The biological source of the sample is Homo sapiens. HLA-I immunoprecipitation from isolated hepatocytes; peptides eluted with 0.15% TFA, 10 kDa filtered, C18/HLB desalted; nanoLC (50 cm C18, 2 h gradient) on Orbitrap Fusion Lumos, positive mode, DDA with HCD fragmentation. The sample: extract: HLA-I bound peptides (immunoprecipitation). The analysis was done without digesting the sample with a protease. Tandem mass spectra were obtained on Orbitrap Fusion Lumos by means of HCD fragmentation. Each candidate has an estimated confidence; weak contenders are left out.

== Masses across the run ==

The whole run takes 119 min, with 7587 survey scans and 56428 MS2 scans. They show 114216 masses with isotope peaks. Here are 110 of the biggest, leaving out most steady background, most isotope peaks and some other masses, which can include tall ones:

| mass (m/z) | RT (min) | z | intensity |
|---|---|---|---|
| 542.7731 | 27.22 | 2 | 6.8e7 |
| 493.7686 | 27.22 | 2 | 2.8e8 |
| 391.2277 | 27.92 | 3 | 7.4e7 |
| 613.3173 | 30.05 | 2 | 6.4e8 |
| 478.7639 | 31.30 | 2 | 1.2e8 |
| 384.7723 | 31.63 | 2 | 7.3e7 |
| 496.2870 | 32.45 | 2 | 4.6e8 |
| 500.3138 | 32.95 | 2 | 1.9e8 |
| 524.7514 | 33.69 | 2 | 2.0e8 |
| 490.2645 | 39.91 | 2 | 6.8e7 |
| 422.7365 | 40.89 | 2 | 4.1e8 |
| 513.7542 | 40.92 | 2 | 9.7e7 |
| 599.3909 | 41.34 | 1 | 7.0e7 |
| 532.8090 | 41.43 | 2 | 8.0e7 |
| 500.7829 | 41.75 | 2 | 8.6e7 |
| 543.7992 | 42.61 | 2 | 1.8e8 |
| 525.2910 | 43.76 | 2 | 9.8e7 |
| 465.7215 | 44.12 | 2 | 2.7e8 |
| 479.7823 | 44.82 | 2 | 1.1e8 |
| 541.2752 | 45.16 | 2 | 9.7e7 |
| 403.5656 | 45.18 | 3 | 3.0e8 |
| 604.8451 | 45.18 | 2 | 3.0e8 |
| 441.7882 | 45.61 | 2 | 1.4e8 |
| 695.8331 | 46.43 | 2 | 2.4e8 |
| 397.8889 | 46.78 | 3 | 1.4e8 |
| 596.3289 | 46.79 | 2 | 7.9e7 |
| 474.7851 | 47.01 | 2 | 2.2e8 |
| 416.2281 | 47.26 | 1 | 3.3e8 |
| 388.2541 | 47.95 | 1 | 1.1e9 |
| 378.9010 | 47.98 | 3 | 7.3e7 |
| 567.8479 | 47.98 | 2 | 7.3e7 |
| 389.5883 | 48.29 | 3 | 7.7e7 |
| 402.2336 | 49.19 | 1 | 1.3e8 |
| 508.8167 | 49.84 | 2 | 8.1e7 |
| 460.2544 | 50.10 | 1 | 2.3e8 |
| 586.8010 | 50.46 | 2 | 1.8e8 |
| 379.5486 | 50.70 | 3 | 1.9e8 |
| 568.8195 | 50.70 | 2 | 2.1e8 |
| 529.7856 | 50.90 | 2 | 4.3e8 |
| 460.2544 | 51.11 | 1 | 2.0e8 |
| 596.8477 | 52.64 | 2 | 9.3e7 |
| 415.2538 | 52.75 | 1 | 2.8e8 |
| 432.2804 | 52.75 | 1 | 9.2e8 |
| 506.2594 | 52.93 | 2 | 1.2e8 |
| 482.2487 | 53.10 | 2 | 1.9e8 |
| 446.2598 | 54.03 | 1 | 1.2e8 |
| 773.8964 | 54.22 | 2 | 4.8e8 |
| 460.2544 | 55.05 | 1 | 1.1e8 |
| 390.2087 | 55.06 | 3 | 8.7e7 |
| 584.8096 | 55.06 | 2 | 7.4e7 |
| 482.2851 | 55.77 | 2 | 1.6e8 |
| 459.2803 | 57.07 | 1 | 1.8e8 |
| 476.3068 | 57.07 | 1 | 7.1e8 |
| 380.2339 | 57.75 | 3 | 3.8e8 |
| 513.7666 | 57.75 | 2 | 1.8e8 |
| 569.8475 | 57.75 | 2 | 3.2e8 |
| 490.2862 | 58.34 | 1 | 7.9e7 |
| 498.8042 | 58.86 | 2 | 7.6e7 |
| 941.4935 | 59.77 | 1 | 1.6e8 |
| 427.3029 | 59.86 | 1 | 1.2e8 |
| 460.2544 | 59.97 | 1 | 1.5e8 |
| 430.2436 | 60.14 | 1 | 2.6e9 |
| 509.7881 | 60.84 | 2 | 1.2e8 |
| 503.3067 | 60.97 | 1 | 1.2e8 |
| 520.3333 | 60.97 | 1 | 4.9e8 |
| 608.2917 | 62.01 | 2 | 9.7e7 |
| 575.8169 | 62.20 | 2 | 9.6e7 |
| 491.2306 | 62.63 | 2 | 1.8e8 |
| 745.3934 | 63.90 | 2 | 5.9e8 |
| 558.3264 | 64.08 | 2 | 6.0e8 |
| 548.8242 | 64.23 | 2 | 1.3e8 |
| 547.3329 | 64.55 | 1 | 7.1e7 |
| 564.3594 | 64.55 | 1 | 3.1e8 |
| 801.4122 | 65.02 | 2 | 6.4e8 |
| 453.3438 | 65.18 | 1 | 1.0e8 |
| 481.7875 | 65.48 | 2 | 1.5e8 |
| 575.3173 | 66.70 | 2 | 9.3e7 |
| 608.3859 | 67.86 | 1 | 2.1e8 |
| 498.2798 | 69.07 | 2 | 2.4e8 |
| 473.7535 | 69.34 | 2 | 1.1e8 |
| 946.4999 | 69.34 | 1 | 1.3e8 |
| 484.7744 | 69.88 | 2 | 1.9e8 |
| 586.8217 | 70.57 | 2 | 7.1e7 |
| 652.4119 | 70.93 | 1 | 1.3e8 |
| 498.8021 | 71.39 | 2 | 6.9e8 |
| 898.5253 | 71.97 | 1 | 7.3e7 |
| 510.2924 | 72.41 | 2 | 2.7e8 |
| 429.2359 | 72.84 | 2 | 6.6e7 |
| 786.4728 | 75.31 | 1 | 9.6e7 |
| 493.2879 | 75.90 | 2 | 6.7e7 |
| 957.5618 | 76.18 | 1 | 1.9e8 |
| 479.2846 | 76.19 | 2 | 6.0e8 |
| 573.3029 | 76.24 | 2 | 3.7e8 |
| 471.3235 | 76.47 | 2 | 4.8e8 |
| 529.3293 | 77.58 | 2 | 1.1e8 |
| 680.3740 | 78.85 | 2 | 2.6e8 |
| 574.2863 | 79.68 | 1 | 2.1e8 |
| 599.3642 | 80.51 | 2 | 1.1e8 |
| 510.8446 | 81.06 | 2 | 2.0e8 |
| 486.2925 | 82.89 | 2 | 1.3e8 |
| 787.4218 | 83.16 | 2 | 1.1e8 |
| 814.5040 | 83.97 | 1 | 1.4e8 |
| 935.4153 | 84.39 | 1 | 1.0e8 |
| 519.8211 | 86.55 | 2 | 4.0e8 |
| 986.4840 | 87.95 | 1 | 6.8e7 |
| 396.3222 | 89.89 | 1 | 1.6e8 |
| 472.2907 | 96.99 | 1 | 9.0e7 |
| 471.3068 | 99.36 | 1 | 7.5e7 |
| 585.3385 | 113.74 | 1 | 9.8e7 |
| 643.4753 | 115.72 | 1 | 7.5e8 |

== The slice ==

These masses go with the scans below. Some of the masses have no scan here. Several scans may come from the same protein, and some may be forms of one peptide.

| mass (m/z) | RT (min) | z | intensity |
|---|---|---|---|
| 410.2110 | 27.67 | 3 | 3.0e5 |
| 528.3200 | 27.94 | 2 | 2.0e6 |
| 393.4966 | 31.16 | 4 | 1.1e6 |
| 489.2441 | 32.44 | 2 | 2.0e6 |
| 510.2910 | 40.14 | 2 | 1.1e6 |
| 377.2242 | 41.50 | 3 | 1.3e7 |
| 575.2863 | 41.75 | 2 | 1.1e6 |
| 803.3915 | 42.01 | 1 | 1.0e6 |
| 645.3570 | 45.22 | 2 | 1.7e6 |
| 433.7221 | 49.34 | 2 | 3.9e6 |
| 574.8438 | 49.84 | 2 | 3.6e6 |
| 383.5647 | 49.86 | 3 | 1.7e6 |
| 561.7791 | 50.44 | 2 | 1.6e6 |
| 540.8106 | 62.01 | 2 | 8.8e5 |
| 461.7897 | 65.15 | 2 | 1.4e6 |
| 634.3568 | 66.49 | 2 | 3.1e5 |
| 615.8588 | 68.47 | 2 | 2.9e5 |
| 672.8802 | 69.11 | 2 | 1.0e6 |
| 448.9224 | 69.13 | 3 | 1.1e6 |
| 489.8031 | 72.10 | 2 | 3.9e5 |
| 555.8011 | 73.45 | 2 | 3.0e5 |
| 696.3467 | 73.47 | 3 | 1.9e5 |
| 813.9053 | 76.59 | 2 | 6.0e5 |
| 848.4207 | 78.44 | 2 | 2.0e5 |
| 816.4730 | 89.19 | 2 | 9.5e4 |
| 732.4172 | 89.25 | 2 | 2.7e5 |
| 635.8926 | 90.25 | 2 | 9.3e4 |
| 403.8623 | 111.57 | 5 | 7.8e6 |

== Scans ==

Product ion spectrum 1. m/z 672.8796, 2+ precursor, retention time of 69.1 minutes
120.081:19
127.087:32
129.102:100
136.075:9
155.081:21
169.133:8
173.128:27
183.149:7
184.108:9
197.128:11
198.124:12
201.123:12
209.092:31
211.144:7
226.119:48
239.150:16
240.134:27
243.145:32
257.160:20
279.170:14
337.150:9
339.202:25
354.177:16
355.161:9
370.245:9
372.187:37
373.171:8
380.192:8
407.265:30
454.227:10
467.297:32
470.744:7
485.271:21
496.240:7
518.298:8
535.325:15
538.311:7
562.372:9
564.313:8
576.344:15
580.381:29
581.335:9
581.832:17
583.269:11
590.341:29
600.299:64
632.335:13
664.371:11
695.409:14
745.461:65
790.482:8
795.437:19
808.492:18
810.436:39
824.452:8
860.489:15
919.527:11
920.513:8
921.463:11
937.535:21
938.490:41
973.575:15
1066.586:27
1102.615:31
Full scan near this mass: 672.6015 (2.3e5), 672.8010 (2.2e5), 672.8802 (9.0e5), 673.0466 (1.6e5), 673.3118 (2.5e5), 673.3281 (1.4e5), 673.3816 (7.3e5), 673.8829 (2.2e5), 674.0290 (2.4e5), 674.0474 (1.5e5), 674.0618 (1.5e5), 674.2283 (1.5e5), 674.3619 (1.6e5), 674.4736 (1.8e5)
Sequence: NKELDPIQKLF
ID confidence: confident
Next best: none close
Annotated peaks:
120.081: imm. F
183.149: int PI-CO
211.144: int PI
226.119: b2-NH3+
243.145: b2+
257.160: int QK
279.170: y2+
339.202: int PIQ
354.177: b3-H2O+
355.161: b3-NH3+
370.245: int IQK
372.187: b3+
407.265: y3+
454.227: int DPIQ
467.297: int PIQK
485.271: b4+
518.298: y4-NH3+
535.325: y4+
580.381: int PIQKL
581.335: b10-H2O++
581.832: b10-NH3++
583.269: b5-NH3+
590.341: b10++
600.299: b5+
664.371: parent-NH3++
745.461: y6+
810.436: b7+
860.489: y7+
921.463: b8-NH3+
938.490: b8+
973.575: y8+
1066.586: b9+
1102.615: y9+

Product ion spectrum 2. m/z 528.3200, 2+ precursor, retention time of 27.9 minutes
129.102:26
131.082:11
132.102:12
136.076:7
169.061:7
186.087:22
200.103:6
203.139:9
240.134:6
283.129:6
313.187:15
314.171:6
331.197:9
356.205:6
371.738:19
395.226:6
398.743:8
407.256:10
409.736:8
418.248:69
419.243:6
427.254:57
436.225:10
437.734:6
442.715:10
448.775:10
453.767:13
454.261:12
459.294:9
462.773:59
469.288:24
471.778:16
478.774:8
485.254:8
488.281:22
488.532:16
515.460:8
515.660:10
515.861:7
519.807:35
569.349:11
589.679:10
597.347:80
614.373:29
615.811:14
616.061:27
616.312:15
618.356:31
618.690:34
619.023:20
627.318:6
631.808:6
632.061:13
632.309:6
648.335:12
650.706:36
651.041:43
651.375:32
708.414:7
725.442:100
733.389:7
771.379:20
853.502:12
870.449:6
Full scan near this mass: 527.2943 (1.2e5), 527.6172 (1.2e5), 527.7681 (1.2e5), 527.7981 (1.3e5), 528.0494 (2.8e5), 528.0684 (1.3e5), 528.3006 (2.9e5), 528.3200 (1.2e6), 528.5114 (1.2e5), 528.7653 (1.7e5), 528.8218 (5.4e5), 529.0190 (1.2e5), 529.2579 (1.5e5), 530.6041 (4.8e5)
Sequence: RQALQKQAL
ID confidence: confident
Next best: none close
Annotated peaks:
132.102: y1+
200.103: int QA
203.139: y2+
313.187: y3-H2O+
314.171: y3-NH3+
331.197: y3+
356.205: b3+
418.248: b7-H2O++
427.254: b7++
453.767: b8-H2O++
454.261: b8-NH3++
459.294: y4+
462.773: b8++
469.288: b4+
519.807: parent-NH3++
569.349: a5+
597.347: b5+
708.414: b6-NH3+
725.442: b6+
853.502: b7+

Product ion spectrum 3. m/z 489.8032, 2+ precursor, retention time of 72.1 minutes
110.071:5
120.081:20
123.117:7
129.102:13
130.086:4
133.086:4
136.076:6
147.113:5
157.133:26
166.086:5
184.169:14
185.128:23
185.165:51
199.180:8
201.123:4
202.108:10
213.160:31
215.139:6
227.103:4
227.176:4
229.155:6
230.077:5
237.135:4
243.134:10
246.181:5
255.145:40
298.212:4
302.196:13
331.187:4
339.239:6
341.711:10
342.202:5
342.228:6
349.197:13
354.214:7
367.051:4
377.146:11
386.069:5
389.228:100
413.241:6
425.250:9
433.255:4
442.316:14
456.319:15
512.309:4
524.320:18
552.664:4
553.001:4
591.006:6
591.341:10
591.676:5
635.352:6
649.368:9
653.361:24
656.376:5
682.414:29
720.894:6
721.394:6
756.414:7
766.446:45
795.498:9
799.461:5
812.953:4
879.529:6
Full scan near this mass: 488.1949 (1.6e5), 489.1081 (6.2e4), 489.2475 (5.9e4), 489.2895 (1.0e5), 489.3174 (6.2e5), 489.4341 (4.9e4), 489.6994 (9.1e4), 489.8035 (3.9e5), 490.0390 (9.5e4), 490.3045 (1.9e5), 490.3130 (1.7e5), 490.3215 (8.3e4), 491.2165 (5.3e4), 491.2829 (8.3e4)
Sequence: VLLEVAVHV
ID confidence: confident
Next best: none close
Annotated peaks:
110.071: imm. H
185.165: a2+
213.160: b2+
237.135: y2-H2O+
255.145: y2+
342.202: int LEV
354.214: y3+
413.241: int LEVA
425.250: y4+
524.320: y5+
635.352: y6-H2O+
653.361: y6+
766.446: y7+
879.529: y8+

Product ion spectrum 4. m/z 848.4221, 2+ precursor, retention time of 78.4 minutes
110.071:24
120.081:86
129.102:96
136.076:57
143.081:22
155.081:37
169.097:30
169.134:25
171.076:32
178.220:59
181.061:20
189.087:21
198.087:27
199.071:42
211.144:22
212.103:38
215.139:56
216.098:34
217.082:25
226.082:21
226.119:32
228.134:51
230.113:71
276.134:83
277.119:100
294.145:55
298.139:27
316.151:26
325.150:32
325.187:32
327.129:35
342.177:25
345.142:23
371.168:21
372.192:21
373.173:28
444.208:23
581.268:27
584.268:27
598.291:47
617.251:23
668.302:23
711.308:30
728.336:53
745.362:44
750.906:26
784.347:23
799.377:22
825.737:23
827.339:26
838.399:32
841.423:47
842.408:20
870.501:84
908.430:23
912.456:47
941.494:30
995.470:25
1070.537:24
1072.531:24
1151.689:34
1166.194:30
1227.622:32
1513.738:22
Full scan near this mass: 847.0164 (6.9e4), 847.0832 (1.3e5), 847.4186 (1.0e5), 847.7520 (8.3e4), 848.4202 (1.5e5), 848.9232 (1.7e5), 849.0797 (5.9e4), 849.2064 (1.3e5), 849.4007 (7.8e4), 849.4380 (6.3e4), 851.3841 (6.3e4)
Sequence: LNNQQFLAGTVDTQF
ID confidence: probable
Next best: none close
Annotated peaks:
120.081: imm. F
212.103: int AGT-H2O
228.134: b2+
230.113: int AGT
276.134: y2-H2O+
277.119: y2-NH3+
294.145: y2+
298.139: int TVD-H2O
316.151: int TVD
325.150: b3-NH3+
327.129: int DTQ-H2O
342.177: b3+
345.142: int DTQ
371.168: int NQQ
373.173: int GTVD
444.208: int VDTQ
581.268: b5-NH3+
598.291: b5+
728.336: b6-NH3+
745.362: b6+
838.399: y8+
841.423: b7-NH3+
912.456: b8-NH3+
1513.738: b14-NH3+

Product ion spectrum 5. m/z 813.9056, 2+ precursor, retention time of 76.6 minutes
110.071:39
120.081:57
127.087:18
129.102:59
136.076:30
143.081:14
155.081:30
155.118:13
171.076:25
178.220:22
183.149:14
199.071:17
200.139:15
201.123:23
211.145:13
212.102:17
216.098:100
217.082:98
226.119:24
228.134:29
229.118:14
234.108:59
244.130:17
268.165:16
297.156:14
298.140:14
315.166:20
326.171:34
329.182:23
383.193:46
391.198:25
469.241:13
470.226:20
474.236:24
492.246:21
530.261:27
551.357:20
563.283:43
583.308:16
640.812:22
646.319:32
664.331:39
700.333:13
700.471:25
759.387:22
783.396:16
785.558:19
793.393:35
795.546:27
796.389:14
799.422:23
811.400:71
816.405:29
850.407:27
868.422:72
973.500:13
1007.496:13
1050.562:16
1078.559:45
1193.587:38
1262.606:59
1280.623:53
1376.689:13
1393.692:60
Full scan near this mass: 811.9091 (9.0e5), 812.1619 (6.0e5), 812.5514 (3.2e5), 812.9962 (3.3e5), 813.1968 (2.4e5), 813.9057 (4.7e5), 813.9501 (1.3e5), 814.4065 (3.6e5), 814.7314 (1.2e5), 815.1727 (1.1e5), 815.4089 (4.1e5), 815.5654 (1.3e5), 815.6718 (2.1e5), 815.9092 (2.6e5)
Sequence: KDFTATFGPLDSLNT
ID confidence: confident
Next best: none close
Annotated peaks:
120.081: imm. F
127.087: int GP-CO
155.081: int GP
183.149: int PL-CO
200.139: int LN-CO
201.123: int SL
211.145: int PL
216.098: y2-H2O+
217.082: y2-NH3+
226.119: b2-H2O+
228.134: int LN
229.118: int LD
234.108: y2+
244.130: b2+
268.165: int GPL
297.156: int SLN-H2O
315.166: int SLN
326.171: int PLD
329.182: y3-H2O+
383.193: int GPLD
391.198: b3+
474.236: b4-H2O+
492.246: b4+
563.283: b5+
640.812: b12++
646.319: b6-H2O+
664.331: b6+
759.387: y7+
793.393: b7-H2O+
811.400: b7+
816.405: y8+
850.407: b8-H2O+
868.422: b8+
1050.562: a10+
1078.559: b10+
1193.587: b11+
1262.606: b12-H2O+
1280.623: b12+
1393.692: b13+

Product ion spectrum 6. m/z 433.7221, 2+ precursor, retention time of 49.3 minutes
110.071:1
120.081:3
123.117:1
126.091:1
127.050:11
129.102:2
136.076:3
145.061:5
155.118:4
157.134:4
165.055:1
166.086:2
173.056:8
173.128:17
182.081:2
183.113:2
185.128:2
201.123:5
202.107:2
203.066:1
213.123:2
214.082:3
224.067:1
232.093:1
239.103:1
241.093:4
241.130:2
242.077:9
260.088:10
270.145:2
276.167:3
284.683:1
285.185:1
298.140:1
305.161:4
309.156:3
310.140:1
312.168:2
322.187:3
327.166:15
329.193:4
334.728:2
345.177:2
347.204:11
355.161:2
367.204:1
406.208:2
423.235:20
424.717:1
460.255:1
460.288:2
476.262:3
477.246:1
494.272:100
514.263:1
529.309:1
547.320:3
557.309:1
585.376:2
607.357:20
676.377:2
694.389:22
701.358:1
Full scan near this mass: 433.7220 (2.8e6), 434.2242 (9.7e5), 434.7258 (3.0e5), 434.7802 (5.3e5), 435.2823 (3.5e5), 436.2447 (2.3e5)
Sequence: GDSLATRF
ID confidence: confident
Next best: none close
Annotated peaks:
120.081: imm. F
145.061: a2+
157.134: int LA-CO
166.086: y1+
173.056: b2+
173.128: int SL-CO
183.113: int SL-H2O
185.128: int LA
201.123: int SL
203.066: int DS
232.093: a3+
242.077: b3-H2O+
260.088: b3+
305.161: y2-NH3+
322.187: y2+
329.193: int ATR
355.161: b4-H2O+
406.208: y3-NH3+
423.235: y3+
424.717: parent-H2O++
476.262: y4-H2O+
477.246: y4-NH3+
494.272: y4+
607.357: y5+
676.377: y6-H2O+
694.389: y6+
701.358: b7+

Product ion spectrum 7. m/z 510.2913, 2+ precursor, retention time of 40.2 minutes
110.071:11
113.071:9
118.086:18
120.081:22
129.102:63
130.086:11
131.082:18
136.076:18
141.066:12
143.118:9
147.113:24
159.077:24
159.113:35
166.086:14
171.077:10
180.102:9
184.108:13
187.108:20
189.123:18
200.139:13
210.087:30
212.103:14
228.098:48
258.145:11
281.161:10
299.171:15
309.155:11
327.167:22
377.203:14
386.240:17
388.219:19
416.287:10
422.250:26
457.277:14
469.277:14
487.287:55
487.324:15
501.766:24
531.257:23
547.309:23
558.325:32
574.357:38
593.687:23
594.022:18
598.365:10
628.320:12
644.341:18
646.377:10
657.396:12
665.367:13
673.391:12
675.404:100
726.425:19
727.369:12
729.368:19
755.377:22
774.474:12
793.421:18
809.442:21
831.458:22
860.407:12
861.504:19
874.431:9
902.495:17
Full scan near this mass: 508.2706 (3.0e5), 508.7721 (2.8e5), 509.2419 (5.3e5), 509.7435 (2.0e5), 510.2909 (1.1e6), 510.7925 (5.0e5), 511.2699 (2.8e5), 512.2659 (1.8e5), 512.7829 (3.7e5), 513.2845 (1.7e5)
Sequence: GTSVTSAKVAV
ID confidence: confident
Next best: none close
Annotated peaks:
118.086: y1+
131.082: a2+
141.066: b2-H2O+
159.077: b2+
189.123: y2+
228.098: b3-H2O+
327.167: b4-H2O+
386.240: int SAKV
388.219: int TSAK
416.287: y4+
422.250: y9-H2O++
487.324: y5+
574.357: y6+
657.396: y7-H2O+
675.404: y7+
774.474: y8+
831.458: b9+
861.504: y9+
902.495: b10+

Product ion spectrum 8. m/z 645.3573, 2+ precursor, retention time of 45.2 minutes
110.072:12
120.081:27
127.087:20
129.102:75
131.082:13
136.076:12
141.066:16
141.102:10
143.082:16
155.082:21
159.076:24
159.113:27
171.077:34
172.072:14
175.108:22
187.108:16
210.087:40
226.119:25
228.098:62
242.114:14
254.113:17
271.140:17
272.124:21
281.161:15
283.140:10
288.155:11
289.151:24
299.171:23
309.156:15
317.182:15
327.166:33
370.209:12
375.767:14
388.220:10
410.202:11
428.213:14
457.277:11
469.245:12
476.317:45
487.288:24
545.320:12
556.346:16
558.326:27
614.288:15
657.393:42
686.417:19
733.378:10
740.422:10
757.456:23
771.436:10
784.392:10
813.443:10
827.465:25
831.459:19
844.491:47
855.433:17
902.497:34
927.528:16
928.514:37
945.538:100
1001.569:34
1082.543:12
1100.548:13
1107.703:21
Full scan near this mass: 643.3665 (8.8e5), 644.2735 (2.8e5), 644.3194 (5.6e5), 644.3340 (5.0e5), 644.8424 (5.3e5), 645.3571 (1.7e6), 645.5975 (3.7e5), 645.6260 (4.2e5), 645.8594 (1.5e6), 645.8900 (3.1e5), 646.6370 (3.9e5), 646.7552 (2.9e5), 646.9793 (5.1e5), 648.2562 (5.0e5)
Against scan 7, the neutral mass is about 270.13 Da heavier. Shared peaks include that scan's b2+, b9+ and b10+. Shifted by that mass: that scan's y1+ to 388.220 (y4+ here), y4+ to 686.417 (y7+ here), y5+ to 757.456 (y8+ here), y6+ to 844.491 (y9+ here), y7+ to 945.538 (y10+ here).
Sequence: GTSVTSAKVAVNGV
ID confidence: confident
Next best: none close
Annotated peaks:
131.082: a2+
141.066: b2-H2O+
159.076: b2+
159.113: int SV-CO
172.072: int NG
175.108: y2+
187.108: int SV
228.098: b3-H2O+
271.140: y3-H2O+
272.124: y3-NH3+
288.155: int TSV
289.151: y3+
327.166: b4-H2O+
370.209: y4-H2O+
388.220: y4+
428.213: b5-H2O+
558.326: y6+
686.417: y7+
757.456: y8+
813.443: b9-H2O+
827.465: y9-NH3+
831.459: b9+
844.491: y9+
902.497: b10+
927.528: y10-H2O+
928.514: y10-NH3+
945.538: y10+
1001.569: b11+

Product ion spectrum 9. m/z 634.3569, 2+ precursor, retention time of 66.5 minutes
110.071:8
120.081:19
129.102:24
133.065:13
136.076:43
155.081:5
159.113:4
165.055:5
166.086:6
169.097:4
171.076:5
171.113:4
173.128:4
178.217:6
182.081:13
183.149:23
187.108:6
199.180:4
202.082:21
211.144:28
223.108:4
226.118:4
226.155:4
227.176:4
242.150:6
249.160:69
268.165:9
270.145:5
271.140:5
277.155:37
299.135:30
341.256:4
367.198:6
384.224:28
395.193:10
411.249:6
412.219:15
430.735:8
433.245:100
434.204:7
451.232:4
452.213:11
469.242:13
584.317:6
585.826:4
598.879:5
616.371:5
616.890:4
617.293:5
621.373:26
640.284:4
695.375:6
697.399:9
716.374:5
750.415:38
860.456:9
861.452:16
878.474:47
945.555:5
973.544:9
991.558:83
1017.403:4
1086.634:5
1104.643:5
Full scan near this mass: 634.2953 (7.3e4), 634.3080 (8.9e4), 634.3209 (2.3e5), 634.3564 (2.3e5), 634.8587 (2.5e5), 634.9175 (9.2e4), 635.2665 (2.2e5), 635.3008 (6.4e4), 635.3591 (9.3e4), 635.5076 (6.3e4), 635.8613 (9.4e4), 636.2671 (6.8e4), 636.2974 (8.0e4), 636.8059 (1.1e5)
Sequence: YIIQEGRILY
ID confidence: confident
Next best: none close
Annotated peaks:
136.076: imm. Y
182.081: y1+
199.180: int II-CO
227.176: int II
242.150: int IQ
249.160: a2+
277.155: b2+
367.198: y6-NH3++
430.735: b7++
621.373: y5+
750.415: y6+
860.456: b7+
861.452: y7-NH3+
878.474: y7+
945.555: a8+
973.544: b8+
991.558: y8+
1086.634: b9+
1104.643: y9+

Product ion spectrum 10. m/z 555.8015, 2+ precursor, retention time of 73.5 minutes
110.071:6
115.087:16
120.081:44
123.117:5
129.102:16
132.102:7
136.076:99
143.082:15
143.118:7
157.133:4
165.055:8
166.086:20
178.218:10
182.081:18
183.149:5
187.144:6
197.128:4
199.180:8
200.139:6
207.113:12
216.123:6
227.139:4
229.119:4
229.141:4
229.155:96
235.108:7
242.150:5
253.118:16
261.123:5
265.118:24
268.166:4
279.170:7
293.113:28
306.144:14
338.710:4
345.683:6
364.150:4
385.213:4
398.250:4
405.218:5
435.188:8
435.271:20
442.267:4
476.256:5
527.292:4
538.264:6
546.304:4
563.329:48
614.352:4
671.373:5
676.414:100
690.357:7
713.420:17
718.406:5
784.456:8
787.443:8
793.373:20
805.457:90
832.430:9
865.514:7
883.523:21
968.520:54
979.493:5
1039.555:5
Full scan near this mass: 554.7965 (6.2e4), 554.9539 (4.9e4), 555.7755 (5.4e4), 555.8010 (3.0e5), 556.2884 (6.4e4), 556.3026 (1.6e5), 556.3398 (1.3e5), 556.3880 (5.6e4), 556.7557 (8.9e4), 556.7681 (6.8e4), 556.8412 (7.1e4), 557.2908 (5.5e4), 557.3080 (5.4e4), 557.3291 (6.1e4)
Sequence: AAYELQRFL
ID confidence: confident
Next best: none close
Annotated peaks:
115.087: a2+
120.081: imm. F
132.102: y1+
136.076: imm. Y
143.082: b2+
207.113: int AY-CO
235.108: int AY
242.150: int LQ
265.118: int YE-CO
279.170: y2+
293.113: int YE
306.144: b3+
338.710: y5++
364.150: int AYE
398.250: int LQR
435.188: b4+
435.271: y3+
527.292: int ELQR
546.304: y4-NH3+
563.329: y4+
676.414: y5+
787.443: y6-H2O+
805.457: y6+
832.430: b7+
968.520: y7+
979.493: b8+
1039.555: y8+

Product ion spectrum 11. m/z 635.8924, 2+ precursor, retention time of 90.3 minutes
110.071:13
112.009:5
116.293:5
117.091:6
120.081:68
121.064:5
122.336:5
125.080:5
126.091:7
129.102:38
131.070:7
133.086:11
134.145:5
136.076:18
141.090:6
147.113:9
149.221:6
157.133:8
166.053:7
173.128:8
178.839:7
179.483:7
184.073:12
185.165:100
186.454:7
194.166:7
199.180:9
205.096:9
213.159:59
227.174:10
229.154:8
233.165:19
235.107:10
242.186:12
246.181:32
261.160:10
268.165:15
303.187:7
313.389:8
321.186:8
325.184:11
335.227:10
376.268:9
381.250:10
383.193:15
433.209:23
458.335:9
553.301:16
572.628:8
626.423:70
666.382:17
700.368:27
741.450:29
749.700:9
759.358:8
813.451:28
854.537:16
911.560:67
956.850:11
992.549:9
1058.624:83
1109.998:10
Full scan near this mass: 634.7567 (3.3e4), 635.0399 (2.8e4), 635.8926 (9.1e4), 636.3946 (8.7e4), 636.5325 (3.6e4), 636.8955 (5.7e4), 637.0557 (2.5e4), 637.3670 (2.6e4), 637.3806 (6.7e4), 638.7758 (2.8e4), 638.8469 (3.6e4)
Sequence: VLFGLDPAVIKV
ID confidence: confident
Next best: none close
Annotated peaks:
120.081: imm. F
185.165: a2+
205.096: int FG
213.159: b2+
229.154: y2-NH3+
233.165: int LF-CO
242.186: int IK
246.181: y2+
261.160: int LF
268.165: int PAV
381.250: int PAVI
383.193: int GLDP
433.209: int FGLD
458.335: y4+
626.423: y6+
741.450: y7+
813.451: b8+
854.537: y8+
911.560: y9+
1058.624: y10+

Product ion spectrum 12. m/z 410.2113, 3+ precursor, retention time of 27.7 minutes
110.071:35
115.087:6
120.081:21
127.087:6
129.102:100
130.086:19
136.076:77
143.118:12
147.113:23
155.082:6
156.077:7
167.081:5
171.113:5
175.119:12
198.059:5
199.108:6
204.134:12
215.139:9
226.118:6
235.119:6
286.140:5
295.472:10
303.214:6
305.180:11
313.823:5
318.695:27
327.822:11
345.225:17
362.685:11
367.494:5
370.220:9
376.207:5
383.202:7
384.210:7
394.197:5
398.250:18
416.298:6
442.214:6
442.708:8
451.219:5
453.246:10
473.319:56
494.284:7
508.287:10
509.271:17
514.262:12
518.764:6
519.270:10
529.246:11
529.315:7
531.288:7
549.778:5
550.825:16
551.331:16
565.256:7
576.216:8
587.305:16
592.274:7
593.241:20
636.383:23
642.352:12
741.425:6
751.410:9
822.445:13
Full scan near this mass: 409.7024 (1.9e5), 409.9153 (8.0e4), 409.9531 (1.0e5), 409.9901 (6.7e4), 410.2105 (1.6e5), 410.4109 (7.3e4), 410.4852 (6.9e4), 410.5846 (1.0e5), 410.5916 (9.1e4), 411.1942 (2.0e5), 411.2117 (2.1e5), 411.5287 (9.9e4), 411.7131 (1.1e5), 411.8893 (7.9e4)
Sequence: KMM(ox)ADYGIRK
ID confidence: likely
Next best: KM(ox)MADYGIRK (unlikely)
Positional isomers that this scan does not fully resolve.
Annotated peaks (top candidate):
129.102: y1-H2O+
130.086: y1-NH3+
136.076: imm. Y
147.113: y1+
303.214: y2+
318.695: y5++
376.207: y6++
416.298: y3+
473.319: y4+
529.246: b5-CH4SO+
576.216: b5-NH3+
593.241: b5+
636.383: y5+
751.410: y6+
822.445: y7+

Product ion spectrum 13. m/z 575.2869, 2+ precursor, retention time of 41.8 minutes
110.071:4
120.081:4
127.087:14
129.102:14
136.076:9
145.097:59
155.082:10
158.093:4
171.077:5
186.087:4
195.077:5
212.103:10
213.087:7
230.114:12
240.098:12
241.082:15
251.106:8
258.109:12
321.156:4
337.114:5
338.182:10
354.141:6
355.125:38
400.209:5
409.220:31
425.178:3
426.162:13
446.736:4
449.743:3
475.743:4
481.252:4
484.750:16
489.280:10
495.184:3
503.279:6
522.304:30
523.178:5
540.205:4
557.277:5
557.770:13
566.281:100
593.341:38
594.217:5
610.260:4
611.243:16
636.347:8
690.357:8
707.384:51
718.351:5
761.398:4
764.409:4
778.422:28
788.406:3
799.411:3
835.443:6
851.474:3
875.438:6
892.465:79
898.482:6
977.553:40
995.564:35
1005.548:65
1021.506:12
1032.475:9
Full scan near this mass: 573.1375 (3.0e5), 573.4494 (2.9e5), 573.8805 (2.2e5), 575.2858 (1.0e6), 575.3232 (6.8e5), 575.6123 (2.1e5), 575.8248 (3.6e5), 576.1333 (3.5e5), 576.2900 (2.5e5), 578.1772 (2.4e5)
Sequence: QENANALARY
ID confidence: confident
Next best: none close
Annotated peaks:
136.076: imm. Y
158.093: int NA-CO
186.087: int NA
230.114: a2+
240.098: b2-H2O+
241.082: b2-NH3+
258.109: b2+
321.156: y2-NH3+
338.182: y2+
354.141: b3-H2O+
355.125: b3-NH3+
409.220: y3+
425.178: b4-H2O+
426.162: b4-NH3+
446.736: y8++
475.743: b9-H2O++
484.750: b9++
522.304: y4+
540.205: b5-NH3+
566.281: parent-H2O++
593.341: y5+
610.260: b6-H2O+
611.243: b6-NH3+
690.357: y6-NH3+
707.384: y6+
761.398: y7-NH3+
778.422: y7+
875.438: y8-NH3+
892.465: y8+
1021.506: y9+

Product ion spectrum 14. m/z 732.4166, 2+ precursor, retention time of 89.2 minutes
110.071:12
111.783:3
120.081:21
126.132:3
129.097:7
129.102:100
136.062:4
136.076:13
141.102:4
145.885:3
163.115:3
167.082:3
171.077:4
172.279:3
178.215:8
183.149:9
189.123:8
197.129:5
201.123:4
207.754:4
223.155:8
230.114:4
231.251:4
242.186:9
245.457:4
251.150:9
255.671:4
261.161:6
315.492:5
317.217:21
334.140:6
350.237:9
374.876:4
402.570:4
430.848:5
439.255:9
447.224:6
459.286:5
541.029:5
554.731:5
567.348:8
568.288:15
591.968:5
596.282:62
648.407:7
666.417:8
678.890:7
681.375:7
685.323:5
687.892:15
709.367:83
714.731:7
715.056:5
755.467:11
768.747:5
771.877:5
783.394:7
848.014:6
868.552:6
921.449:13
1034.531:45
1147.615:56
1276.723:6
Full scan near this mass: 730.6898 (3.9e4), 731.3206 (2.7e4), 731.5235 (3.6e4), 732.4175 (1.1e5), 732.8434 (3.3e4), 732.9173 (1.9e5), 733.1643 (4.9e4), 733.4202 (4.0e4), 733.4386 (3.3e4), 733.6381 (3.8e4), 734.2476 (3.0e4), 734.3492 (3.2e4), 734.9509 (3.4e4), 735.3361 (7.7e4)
Sequence: (pyro)-QAYLHIPDIIKVA
ID confidence: confident
Next best: none close
Annotated peaks:
110.071: imm. H
136.076: imm. Y
189.123: y2+
223.155: int LH-CO
242.186: int IK
251.150: int LH
317.217: y3+
439.255: int IPDI
567.348: int PDIIK
568.288: a5+
596.282: b5+
666.417: int PDIIKV
678.890: b12-H2O++
681.375: a6+
687.892: b12++
709.367: b6+
755.467: y7+
868.552: y8+
921.449: b8+
1034.531: b9+
1147.615: b10+

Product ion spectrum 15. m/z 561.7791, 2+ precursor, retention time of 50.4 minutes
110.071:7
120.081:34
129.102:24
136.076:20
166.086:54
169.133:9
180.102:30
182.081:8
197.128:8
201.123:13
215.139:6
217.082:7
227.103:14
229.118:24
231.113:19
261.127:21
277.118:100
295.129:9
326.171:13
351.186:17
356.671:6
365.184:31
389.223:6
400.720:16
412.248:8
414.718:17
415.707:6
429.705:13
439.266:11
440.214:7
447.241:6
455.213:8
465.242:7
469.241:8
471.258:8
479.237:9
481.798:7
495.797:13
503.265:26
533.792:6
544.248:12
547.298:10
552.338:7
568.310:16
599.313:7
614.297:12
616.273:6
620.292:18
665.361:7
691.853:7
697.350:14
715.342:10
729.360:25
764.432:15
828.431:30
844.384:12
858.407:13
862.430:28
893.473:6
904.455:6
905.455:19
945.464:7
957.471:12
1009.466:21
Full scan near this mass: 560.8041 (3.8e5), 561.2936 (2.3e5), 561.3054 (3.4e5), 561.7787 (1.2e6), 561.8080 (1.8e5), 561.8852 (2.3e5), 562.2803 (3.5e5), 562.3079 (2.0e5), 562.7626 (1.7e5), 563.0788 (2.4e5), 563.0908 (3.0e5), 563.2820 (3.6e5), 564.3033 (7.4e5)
Sequence: IM(ox)KNPEVEF
ID confidence: confident
Next best: none close
Annotated peaks:
120.081: imm. F
166.086: y1+
197.128: b2-CH4SO+
201.123: int EV-CO
227.103: int PE
229.118: int EV
261.127: b2+
277.118: y2-H2O+
295.129: y2+
326.171: int PEV
356.671: b6-NH3++
365.184: b6++
389.223: b3+
414.718: b7++
439.266: b4-CH4SO+
440.214: int NPEV
455.213: int PEVE
469.241: int KNPE
479.237: b8++
503.265: b4+
620.292: y5+
665.361: b6-CH4SO+
729.360: b6+
764.432: b7-CH4SO+
828.431: b7+
862.430: y7+
893.473: b8-CH4SO+
945.464: y8-CH4SO+
957.471: b8+
1009.466: y8+

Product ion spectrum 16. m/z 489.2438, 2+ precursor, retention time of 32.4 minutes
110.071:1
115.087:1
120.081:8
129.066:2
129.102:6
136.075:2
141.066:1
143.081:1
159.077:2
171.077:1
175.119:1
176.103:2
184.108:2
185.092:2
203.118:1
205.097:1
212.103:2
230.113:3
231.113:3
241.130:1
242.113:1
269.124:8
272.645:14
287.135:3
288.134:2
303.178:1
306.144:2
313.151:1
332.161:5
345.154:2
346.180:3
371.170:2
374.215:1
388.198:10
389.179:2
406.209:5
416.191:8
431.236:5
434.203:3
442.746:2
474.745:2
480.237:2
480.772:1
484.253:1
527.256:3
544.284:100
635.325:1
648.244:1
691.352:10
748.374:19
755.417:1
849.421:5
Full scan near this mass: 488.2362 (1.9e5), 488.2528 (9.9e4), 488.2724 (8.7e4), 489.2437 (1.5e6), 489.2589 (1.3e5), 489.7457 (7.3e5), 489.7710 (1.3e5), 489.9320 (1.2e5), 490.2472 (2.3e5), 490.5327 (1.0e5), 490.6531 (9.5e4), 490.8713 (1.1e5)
Sequence: GATGFPGSAGR
ID confidence: confident
Next best: none close
Annotated peaks:
120.081: imm. F
129.066: b2+
141.066: int TG-H2O
159.077: int TG
175.119: y1+
205.097: int GF
212.103: b3-H2O+
230.113: b3+
242.113: int PGS
269.124: b4-H2O+
272.645: y6++
287.135: b4+
288.134: int TGF-H2O
303.178: y3+
306.144: int TGF
313.151: int PGSA
346.180: y7++
406.209: a5+
416.191: b5-H2O+
434.203: b5+
480.237: parent-H2O++
527.256: y6-NH3+
544.284: y6+
691.352: y7+
748.374: y8+
849.421: y9+

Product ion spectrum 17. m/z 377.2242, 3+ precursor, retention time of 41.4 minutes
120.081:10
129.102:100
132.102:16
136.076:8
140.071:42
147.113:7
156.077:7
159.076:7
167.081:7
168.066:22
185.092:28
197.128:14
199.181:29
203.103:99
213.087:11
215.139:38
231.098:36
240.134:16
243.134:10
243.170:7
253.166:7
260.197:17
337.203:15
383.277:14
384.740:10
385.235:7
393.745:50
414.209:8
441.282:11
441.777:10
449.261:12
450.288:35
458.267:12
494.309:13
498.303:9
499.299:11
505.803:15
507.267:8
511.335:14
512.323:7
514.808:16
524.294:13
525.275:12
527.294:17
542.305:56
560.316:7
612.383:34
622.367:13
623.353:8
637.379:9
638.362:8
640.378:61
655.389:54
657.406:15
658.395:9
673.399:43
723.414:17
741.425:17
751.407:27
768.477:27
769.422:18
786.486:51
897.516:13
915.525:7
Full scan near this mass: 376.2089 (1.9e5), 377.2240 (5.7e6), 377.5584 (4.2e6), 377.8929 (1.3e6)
Sequence: TELIRQEKL
ID confidence: likely
Next best: TLELKERQI (unlikely)
Another sequence also explains some of the peaks.
Annotated peaks (top candidate):
132.102: y1+
203.103: a2+
213.087: b2-H2O+
215.139: int EL-CO
231.098: b2+
243.134: int EL
243.170: y2-NH3+
260.197: y2+
337.203: y5++
383.277: int LIR
384.740: y6-H2O++
385.235: y6-NH3++
393.745: y6++
414.209: int RQE
441.282: y7-H2O++
441.777: y7-NH3++
450.288: y7++
505.803: y8-H2O++
511.335: int LIRQ
512.323: int ELIR
514.808: y8++
527.294: int IRQE
542.305: int RQEK
655.389: y5-H2O+
673.399: y5+
723.414: b6-H2O+
741.425: b6+
768.477: y6-H2O+
786.486: y6+

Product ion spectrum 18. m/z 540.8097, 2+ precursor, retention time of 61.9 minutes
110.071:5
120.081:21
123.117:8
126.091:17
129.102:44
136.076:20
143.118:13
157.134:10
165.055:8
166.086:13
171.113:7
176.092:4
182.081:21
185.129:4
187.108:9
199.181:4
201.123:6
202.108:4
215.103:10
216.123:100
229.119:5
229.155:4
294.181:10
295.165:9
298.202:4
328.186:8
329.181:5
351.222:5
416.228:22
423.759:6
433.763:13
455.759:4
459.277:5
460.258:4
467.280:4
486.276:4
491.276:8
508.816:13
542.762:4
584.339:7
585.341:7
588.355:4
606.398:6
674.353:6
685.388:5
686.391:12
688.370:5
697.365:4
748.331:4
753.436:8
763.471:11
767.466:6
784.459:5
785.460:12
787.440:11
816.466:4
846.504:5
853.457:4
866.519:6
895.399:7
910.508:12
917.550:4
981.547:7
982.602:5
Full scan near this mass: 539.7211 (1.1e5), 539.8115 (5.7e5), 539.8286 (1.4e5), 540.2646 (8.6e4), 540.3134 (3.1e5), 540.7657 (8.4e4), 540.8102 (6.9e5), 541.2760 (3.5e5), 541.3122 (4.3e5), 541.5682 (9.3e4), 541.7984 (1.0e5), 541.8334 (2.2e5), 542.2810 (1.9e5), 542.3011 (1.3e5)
Sequence: VDLM(ox)KALKF
ID confidence: confident
Next best: none close
Annotated peaks:
120.081: imm. F
166.086: y1+
187.108: a2+
215.103: b2+
294.181: y2+
328.186: b3+
433.763: y7++
459.277: y8-CH4SO++
460.258: int LM(ox)KA
491.276: y8++
606.398: y5+
674.353: b6+
753.436: y6+
787.440: b7+
866.519: y7+
917.550: y8-CH4SO+
981.547: y8+

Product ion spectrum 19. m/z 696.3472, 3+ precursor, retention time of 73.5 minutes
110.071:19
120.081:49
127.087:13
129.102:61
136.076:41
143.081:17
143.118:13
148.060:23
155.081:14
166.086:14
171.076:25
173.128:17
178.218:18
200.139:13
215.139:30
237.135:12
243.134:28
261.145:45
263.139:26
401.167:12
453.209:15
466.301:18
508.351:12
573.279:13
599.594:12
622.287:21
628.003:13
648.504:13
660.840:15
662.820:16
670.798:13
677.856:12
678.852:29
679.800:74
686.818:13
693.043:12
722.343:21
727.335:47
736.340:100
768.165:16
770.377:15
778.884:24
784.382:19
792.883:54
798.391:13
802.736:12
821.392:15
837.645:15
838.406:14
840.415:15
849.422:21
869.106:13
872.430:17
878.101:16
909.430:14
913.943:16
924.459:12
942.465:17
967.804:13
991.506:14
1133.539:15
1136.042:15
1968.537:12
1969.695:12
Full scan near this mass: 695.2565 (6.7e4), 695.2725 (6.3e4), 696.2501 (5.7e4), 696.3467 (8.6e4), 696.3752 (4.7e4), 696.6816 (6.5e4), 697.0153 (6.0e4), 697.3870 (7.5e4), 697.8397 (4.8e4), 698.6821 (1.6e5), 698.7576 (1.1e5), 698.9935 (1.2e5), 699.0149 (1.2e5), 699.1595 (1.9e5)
Sequence: HVTKDM(ox)TLEGDDLILEIE
ID confidence: confident
Next best: none close
Annotated peaks:
110.071: imm. H
148.060: y1+
237.135: b2+
243.134: y2-H2O+
261.145: y2+
401.167: int GDDL
622.287: b11++
670.798: b12-H2O++
679.800: b12++
727.335: b13-H2O++
736.340: b13++
792.883: b14++
840.415: b15-H2O++
849.422: b15++
913.943: b16++
924.459: b8-H2O+
942.465: b8+

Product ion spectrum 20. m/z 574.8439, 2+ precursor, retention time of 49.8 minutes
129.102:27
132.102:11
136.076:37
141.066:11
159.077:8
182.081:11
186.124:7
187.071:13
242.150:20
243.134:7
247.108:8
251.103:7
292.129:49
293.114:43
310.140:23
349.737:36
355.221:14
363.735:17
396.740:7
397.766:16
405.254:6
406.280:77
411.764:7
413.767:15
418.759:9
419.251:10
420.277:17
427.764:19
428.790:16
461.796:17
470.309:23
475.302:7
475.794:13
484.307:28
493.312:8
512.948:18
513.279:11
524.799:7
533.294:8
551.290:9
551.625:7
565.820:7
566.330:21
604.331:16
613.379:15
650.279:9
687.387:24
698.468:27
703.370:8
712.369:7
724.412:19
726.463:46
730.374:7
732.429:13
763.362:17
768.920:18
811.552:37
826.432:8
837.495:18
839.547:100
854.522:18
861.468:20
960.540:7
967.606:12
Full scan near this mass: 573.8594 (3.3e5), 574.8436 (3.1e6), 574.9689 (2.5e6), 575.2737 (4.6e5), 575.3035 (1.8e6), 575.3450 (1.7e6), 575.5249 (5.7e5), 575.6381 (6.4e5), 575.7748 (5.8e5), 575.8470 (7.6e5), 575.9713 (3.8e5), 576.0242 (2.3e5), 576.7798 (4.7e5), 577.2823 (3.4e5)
Sequence: RLKTNILQY
ID confidence: confident
Next best: none close
Annotated peaks:
136.076: imm. Y
182.081: y1+
292.129: y2-H2O+
293.114: y2-NH3+
310.140: y2+
355.221: b6-NH3++
363.735: b6++
411.764: b7-NH3++
420.277: b7++
475.302: b8-H2O++
475.794: b8-NH3++
484.307: b8++
566.330: parent-NH3++
613.379: b5+
698.468: a6+
726.463: b6+
811.552: a7+
839.547: b7+
967.606: b8+

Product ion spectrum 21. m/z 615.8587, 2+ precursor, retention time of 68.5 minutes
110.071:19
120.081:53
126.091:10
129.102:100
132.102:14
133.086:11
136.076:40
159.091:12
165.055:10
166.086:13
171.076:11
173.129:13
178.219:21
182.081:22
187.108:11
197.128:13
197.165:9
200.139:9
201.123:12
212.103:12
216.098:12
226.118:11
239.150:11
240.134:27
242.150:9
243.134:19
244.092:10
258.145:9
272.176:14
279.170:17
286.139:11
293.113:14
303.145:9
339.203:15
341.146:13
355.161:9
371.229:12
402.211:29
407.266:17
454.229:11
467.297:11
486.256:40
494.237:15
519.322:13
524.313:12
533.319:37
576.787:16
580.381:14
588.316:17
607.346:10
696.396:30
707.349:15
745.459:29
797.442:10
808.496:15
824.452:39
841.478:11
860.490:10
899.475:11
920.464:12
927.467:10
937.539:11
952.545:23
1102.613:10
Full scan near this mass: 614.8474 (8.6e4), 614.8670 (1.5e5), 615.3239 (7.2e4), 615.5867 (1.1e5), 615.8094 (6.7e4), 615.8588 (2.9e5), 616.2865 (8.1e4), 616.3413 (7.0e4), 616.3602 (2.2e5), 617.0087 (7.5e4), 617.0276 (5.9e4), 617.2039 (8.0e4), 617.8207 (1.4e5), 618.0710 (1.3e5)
Against scan 1, the neutral mass is about 114.04 Da lighter. The peaks in common include that scan's y2+, y3+, y6+, y7+ and y9+. Shifted by that mass: that scan's b3+ to 258.145 (b2+ here), b4+ to 371.229 (b3+ here), b5+ to 486.256 (b4+ here), b7+ to 696.396 (b6+ here), b8+ to 824.452 (b7+ here).
Sequence: KELDPIQKLF
ID confidence: confident
Next best: none close
Annotated peaks:
120.081: imm. F
166.086: y1+
240.134: b2-H2O+
258.145: b2+
279.170: y2+
339.203: int PIQ
371.229: b3+
407.266: y3+
454.229: int DPIQ
467.297: int PIQK
486.256: b4+
524.313: b9-H2O++
533.319: b9++
580.381: int PIQKL
607.346: parent-NH3++
696.396: b6+
745.459: y6+
824.452: b7+
860.490: y7+
952.545: b8+
1102.613: y9+

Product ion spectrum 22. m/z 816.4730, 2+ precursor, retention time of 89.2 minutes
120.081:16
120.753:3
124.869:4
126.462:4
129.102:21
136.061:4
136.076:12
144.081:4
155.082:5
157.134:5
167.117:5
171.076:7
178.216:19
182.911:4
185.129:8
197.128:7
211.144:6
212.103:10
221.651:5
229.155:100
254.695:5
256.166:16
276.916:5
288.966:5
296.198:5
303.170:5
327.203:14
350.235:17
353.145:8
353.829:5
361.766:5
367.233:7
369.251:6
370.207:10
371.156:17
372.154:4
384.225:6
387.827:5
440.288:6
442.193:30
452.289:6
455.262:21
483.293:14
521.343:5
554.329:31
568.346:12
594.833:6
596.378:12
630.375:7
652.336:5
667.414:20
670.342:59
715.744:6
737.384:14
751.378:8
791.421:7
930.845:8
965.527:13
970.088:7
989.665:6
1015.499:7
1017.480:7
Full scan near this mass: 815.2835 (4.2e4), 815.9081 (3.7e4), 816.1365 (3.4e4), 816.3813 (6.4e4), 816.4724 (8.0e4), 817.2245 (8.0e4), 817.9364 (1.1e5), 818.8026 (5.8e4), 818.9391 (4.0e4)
Sequence: AIAIAAGVPVVPGTDAPI
ID confidence: probable
Next best: none close
Annotated peaks:
157.134: a2+
167.117: b2-H2O+
185.129: b2+
211.144: y2-H2O+
229.155: y2+
256.166: b3+
296.198: int VPV
327.203: int AIAA
369.251: b4+
371.156: int PGTD
440.288: b5+
442.193: int PGTDA
568.346: b7+
652.336: y7-H2O+
667.414: b8+
670.342: y7+
965.527: y10+

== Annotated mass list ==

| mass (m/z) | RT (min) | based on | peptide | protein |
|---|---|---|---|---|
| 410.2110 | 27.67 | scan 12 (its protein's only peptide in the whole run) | KMM(ox)ADYGIRK (site uncertain) | UBD (rests on one peptide) |
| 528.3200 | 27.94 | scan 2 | RQALQKQAL | G0S2 |
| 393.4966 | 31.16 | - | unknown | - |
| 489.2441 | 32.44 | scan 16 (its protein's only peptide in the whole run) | GATGFPGSAGR | COL5A2 (rests on one peptide) |
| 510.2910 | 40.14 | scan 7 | GTSVTSAKVAV | BPHL |
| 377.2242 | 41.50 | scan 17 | TELIRQEKL (uncertain) | SPTBN2, if the peptide is right |
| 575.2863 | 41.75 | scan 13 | QENANALARY | ALDOB |
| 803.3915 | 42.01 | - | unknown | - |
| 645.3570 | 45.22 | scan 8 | GTSVTSAKVAVNGV | BPHL |
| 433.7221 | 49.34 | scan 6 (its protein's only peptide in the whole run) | GDSLATRF | TAF6L (rests on one peptide) |
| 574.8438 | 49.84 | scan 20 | RLKTNILQY | RB1 |
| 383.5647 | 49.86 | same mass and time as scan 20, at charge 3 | RLKTNILQY | RB1 |
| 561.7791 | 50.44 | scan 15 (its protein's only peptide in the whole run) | IM(ox)KNPEVEF | POLR1D (rests on one peptide) |
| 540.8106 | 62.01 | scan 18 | VDLM(ox)KALKF | BPHL |
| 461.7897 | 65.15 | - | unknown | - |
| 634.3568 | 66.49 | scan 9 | YIIQEGRILY | DIO1 |
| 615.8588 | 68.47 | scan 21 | KELDPIQKLF | ATP5PF |
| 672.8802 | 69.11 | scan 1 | NKELDPIQKLF | ATP5PF |
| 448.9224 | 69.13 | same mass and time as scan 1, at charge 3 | NKELDPIQKLF | ATP5PF |
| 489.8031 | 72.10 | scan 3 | VLLEVAVHV | DIO1 |
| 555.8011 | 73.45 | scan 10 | AAYELQRFL | SPTBN2 |
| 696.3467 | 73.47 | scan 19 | HVTKDM(ox)TLEGDDLILEIE | PC |
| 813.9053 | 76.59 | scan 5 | KDFTATFGPLDSLNT | PC |
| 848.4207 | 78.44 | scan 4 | LNNQQFLAGTVDTQF | PC |
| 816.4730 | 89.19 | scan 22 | AIAIAAGVPVVPGTDAPI | PC |
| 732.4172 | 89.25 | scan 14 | (pyro)-QAYLHIPDIIKVA | PC |
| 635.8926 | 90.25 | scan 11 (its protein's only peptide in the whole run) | VLFGLDPAVIKV | HSPA12A (rests on one peptide) |
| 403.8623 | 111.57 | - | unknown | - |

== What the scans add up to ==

- Scans 1 and 21: 2 peptides of ATP synthase peripheral stalk subunit F6, mitochondrial (ATP5PF, P18859). These scans cover residues 33-43 of its 108 residues.
- Scans 3 and 9: 2 peptides of Type I iodothyronine deiodinase (DIO1, P49895). These scans cover residues 15-23 and 217-226 of its 249 residues.
- Scans 4, 5, 14, 19 and 22: 5 peptides of Pyruvate carboxylase, mitochondrial (PC, P11498). These scans cover residues 94-106, 157-174, 466-480, 1021-1035 and 1161-1178 of its 1178 residues.
- Scans 7, 8 and 18: 3 peptides of Serine hydrolase BPHL (BPHL, Q86WA6). These scans cover residues 36-49 and 122-130 of its 291 residues.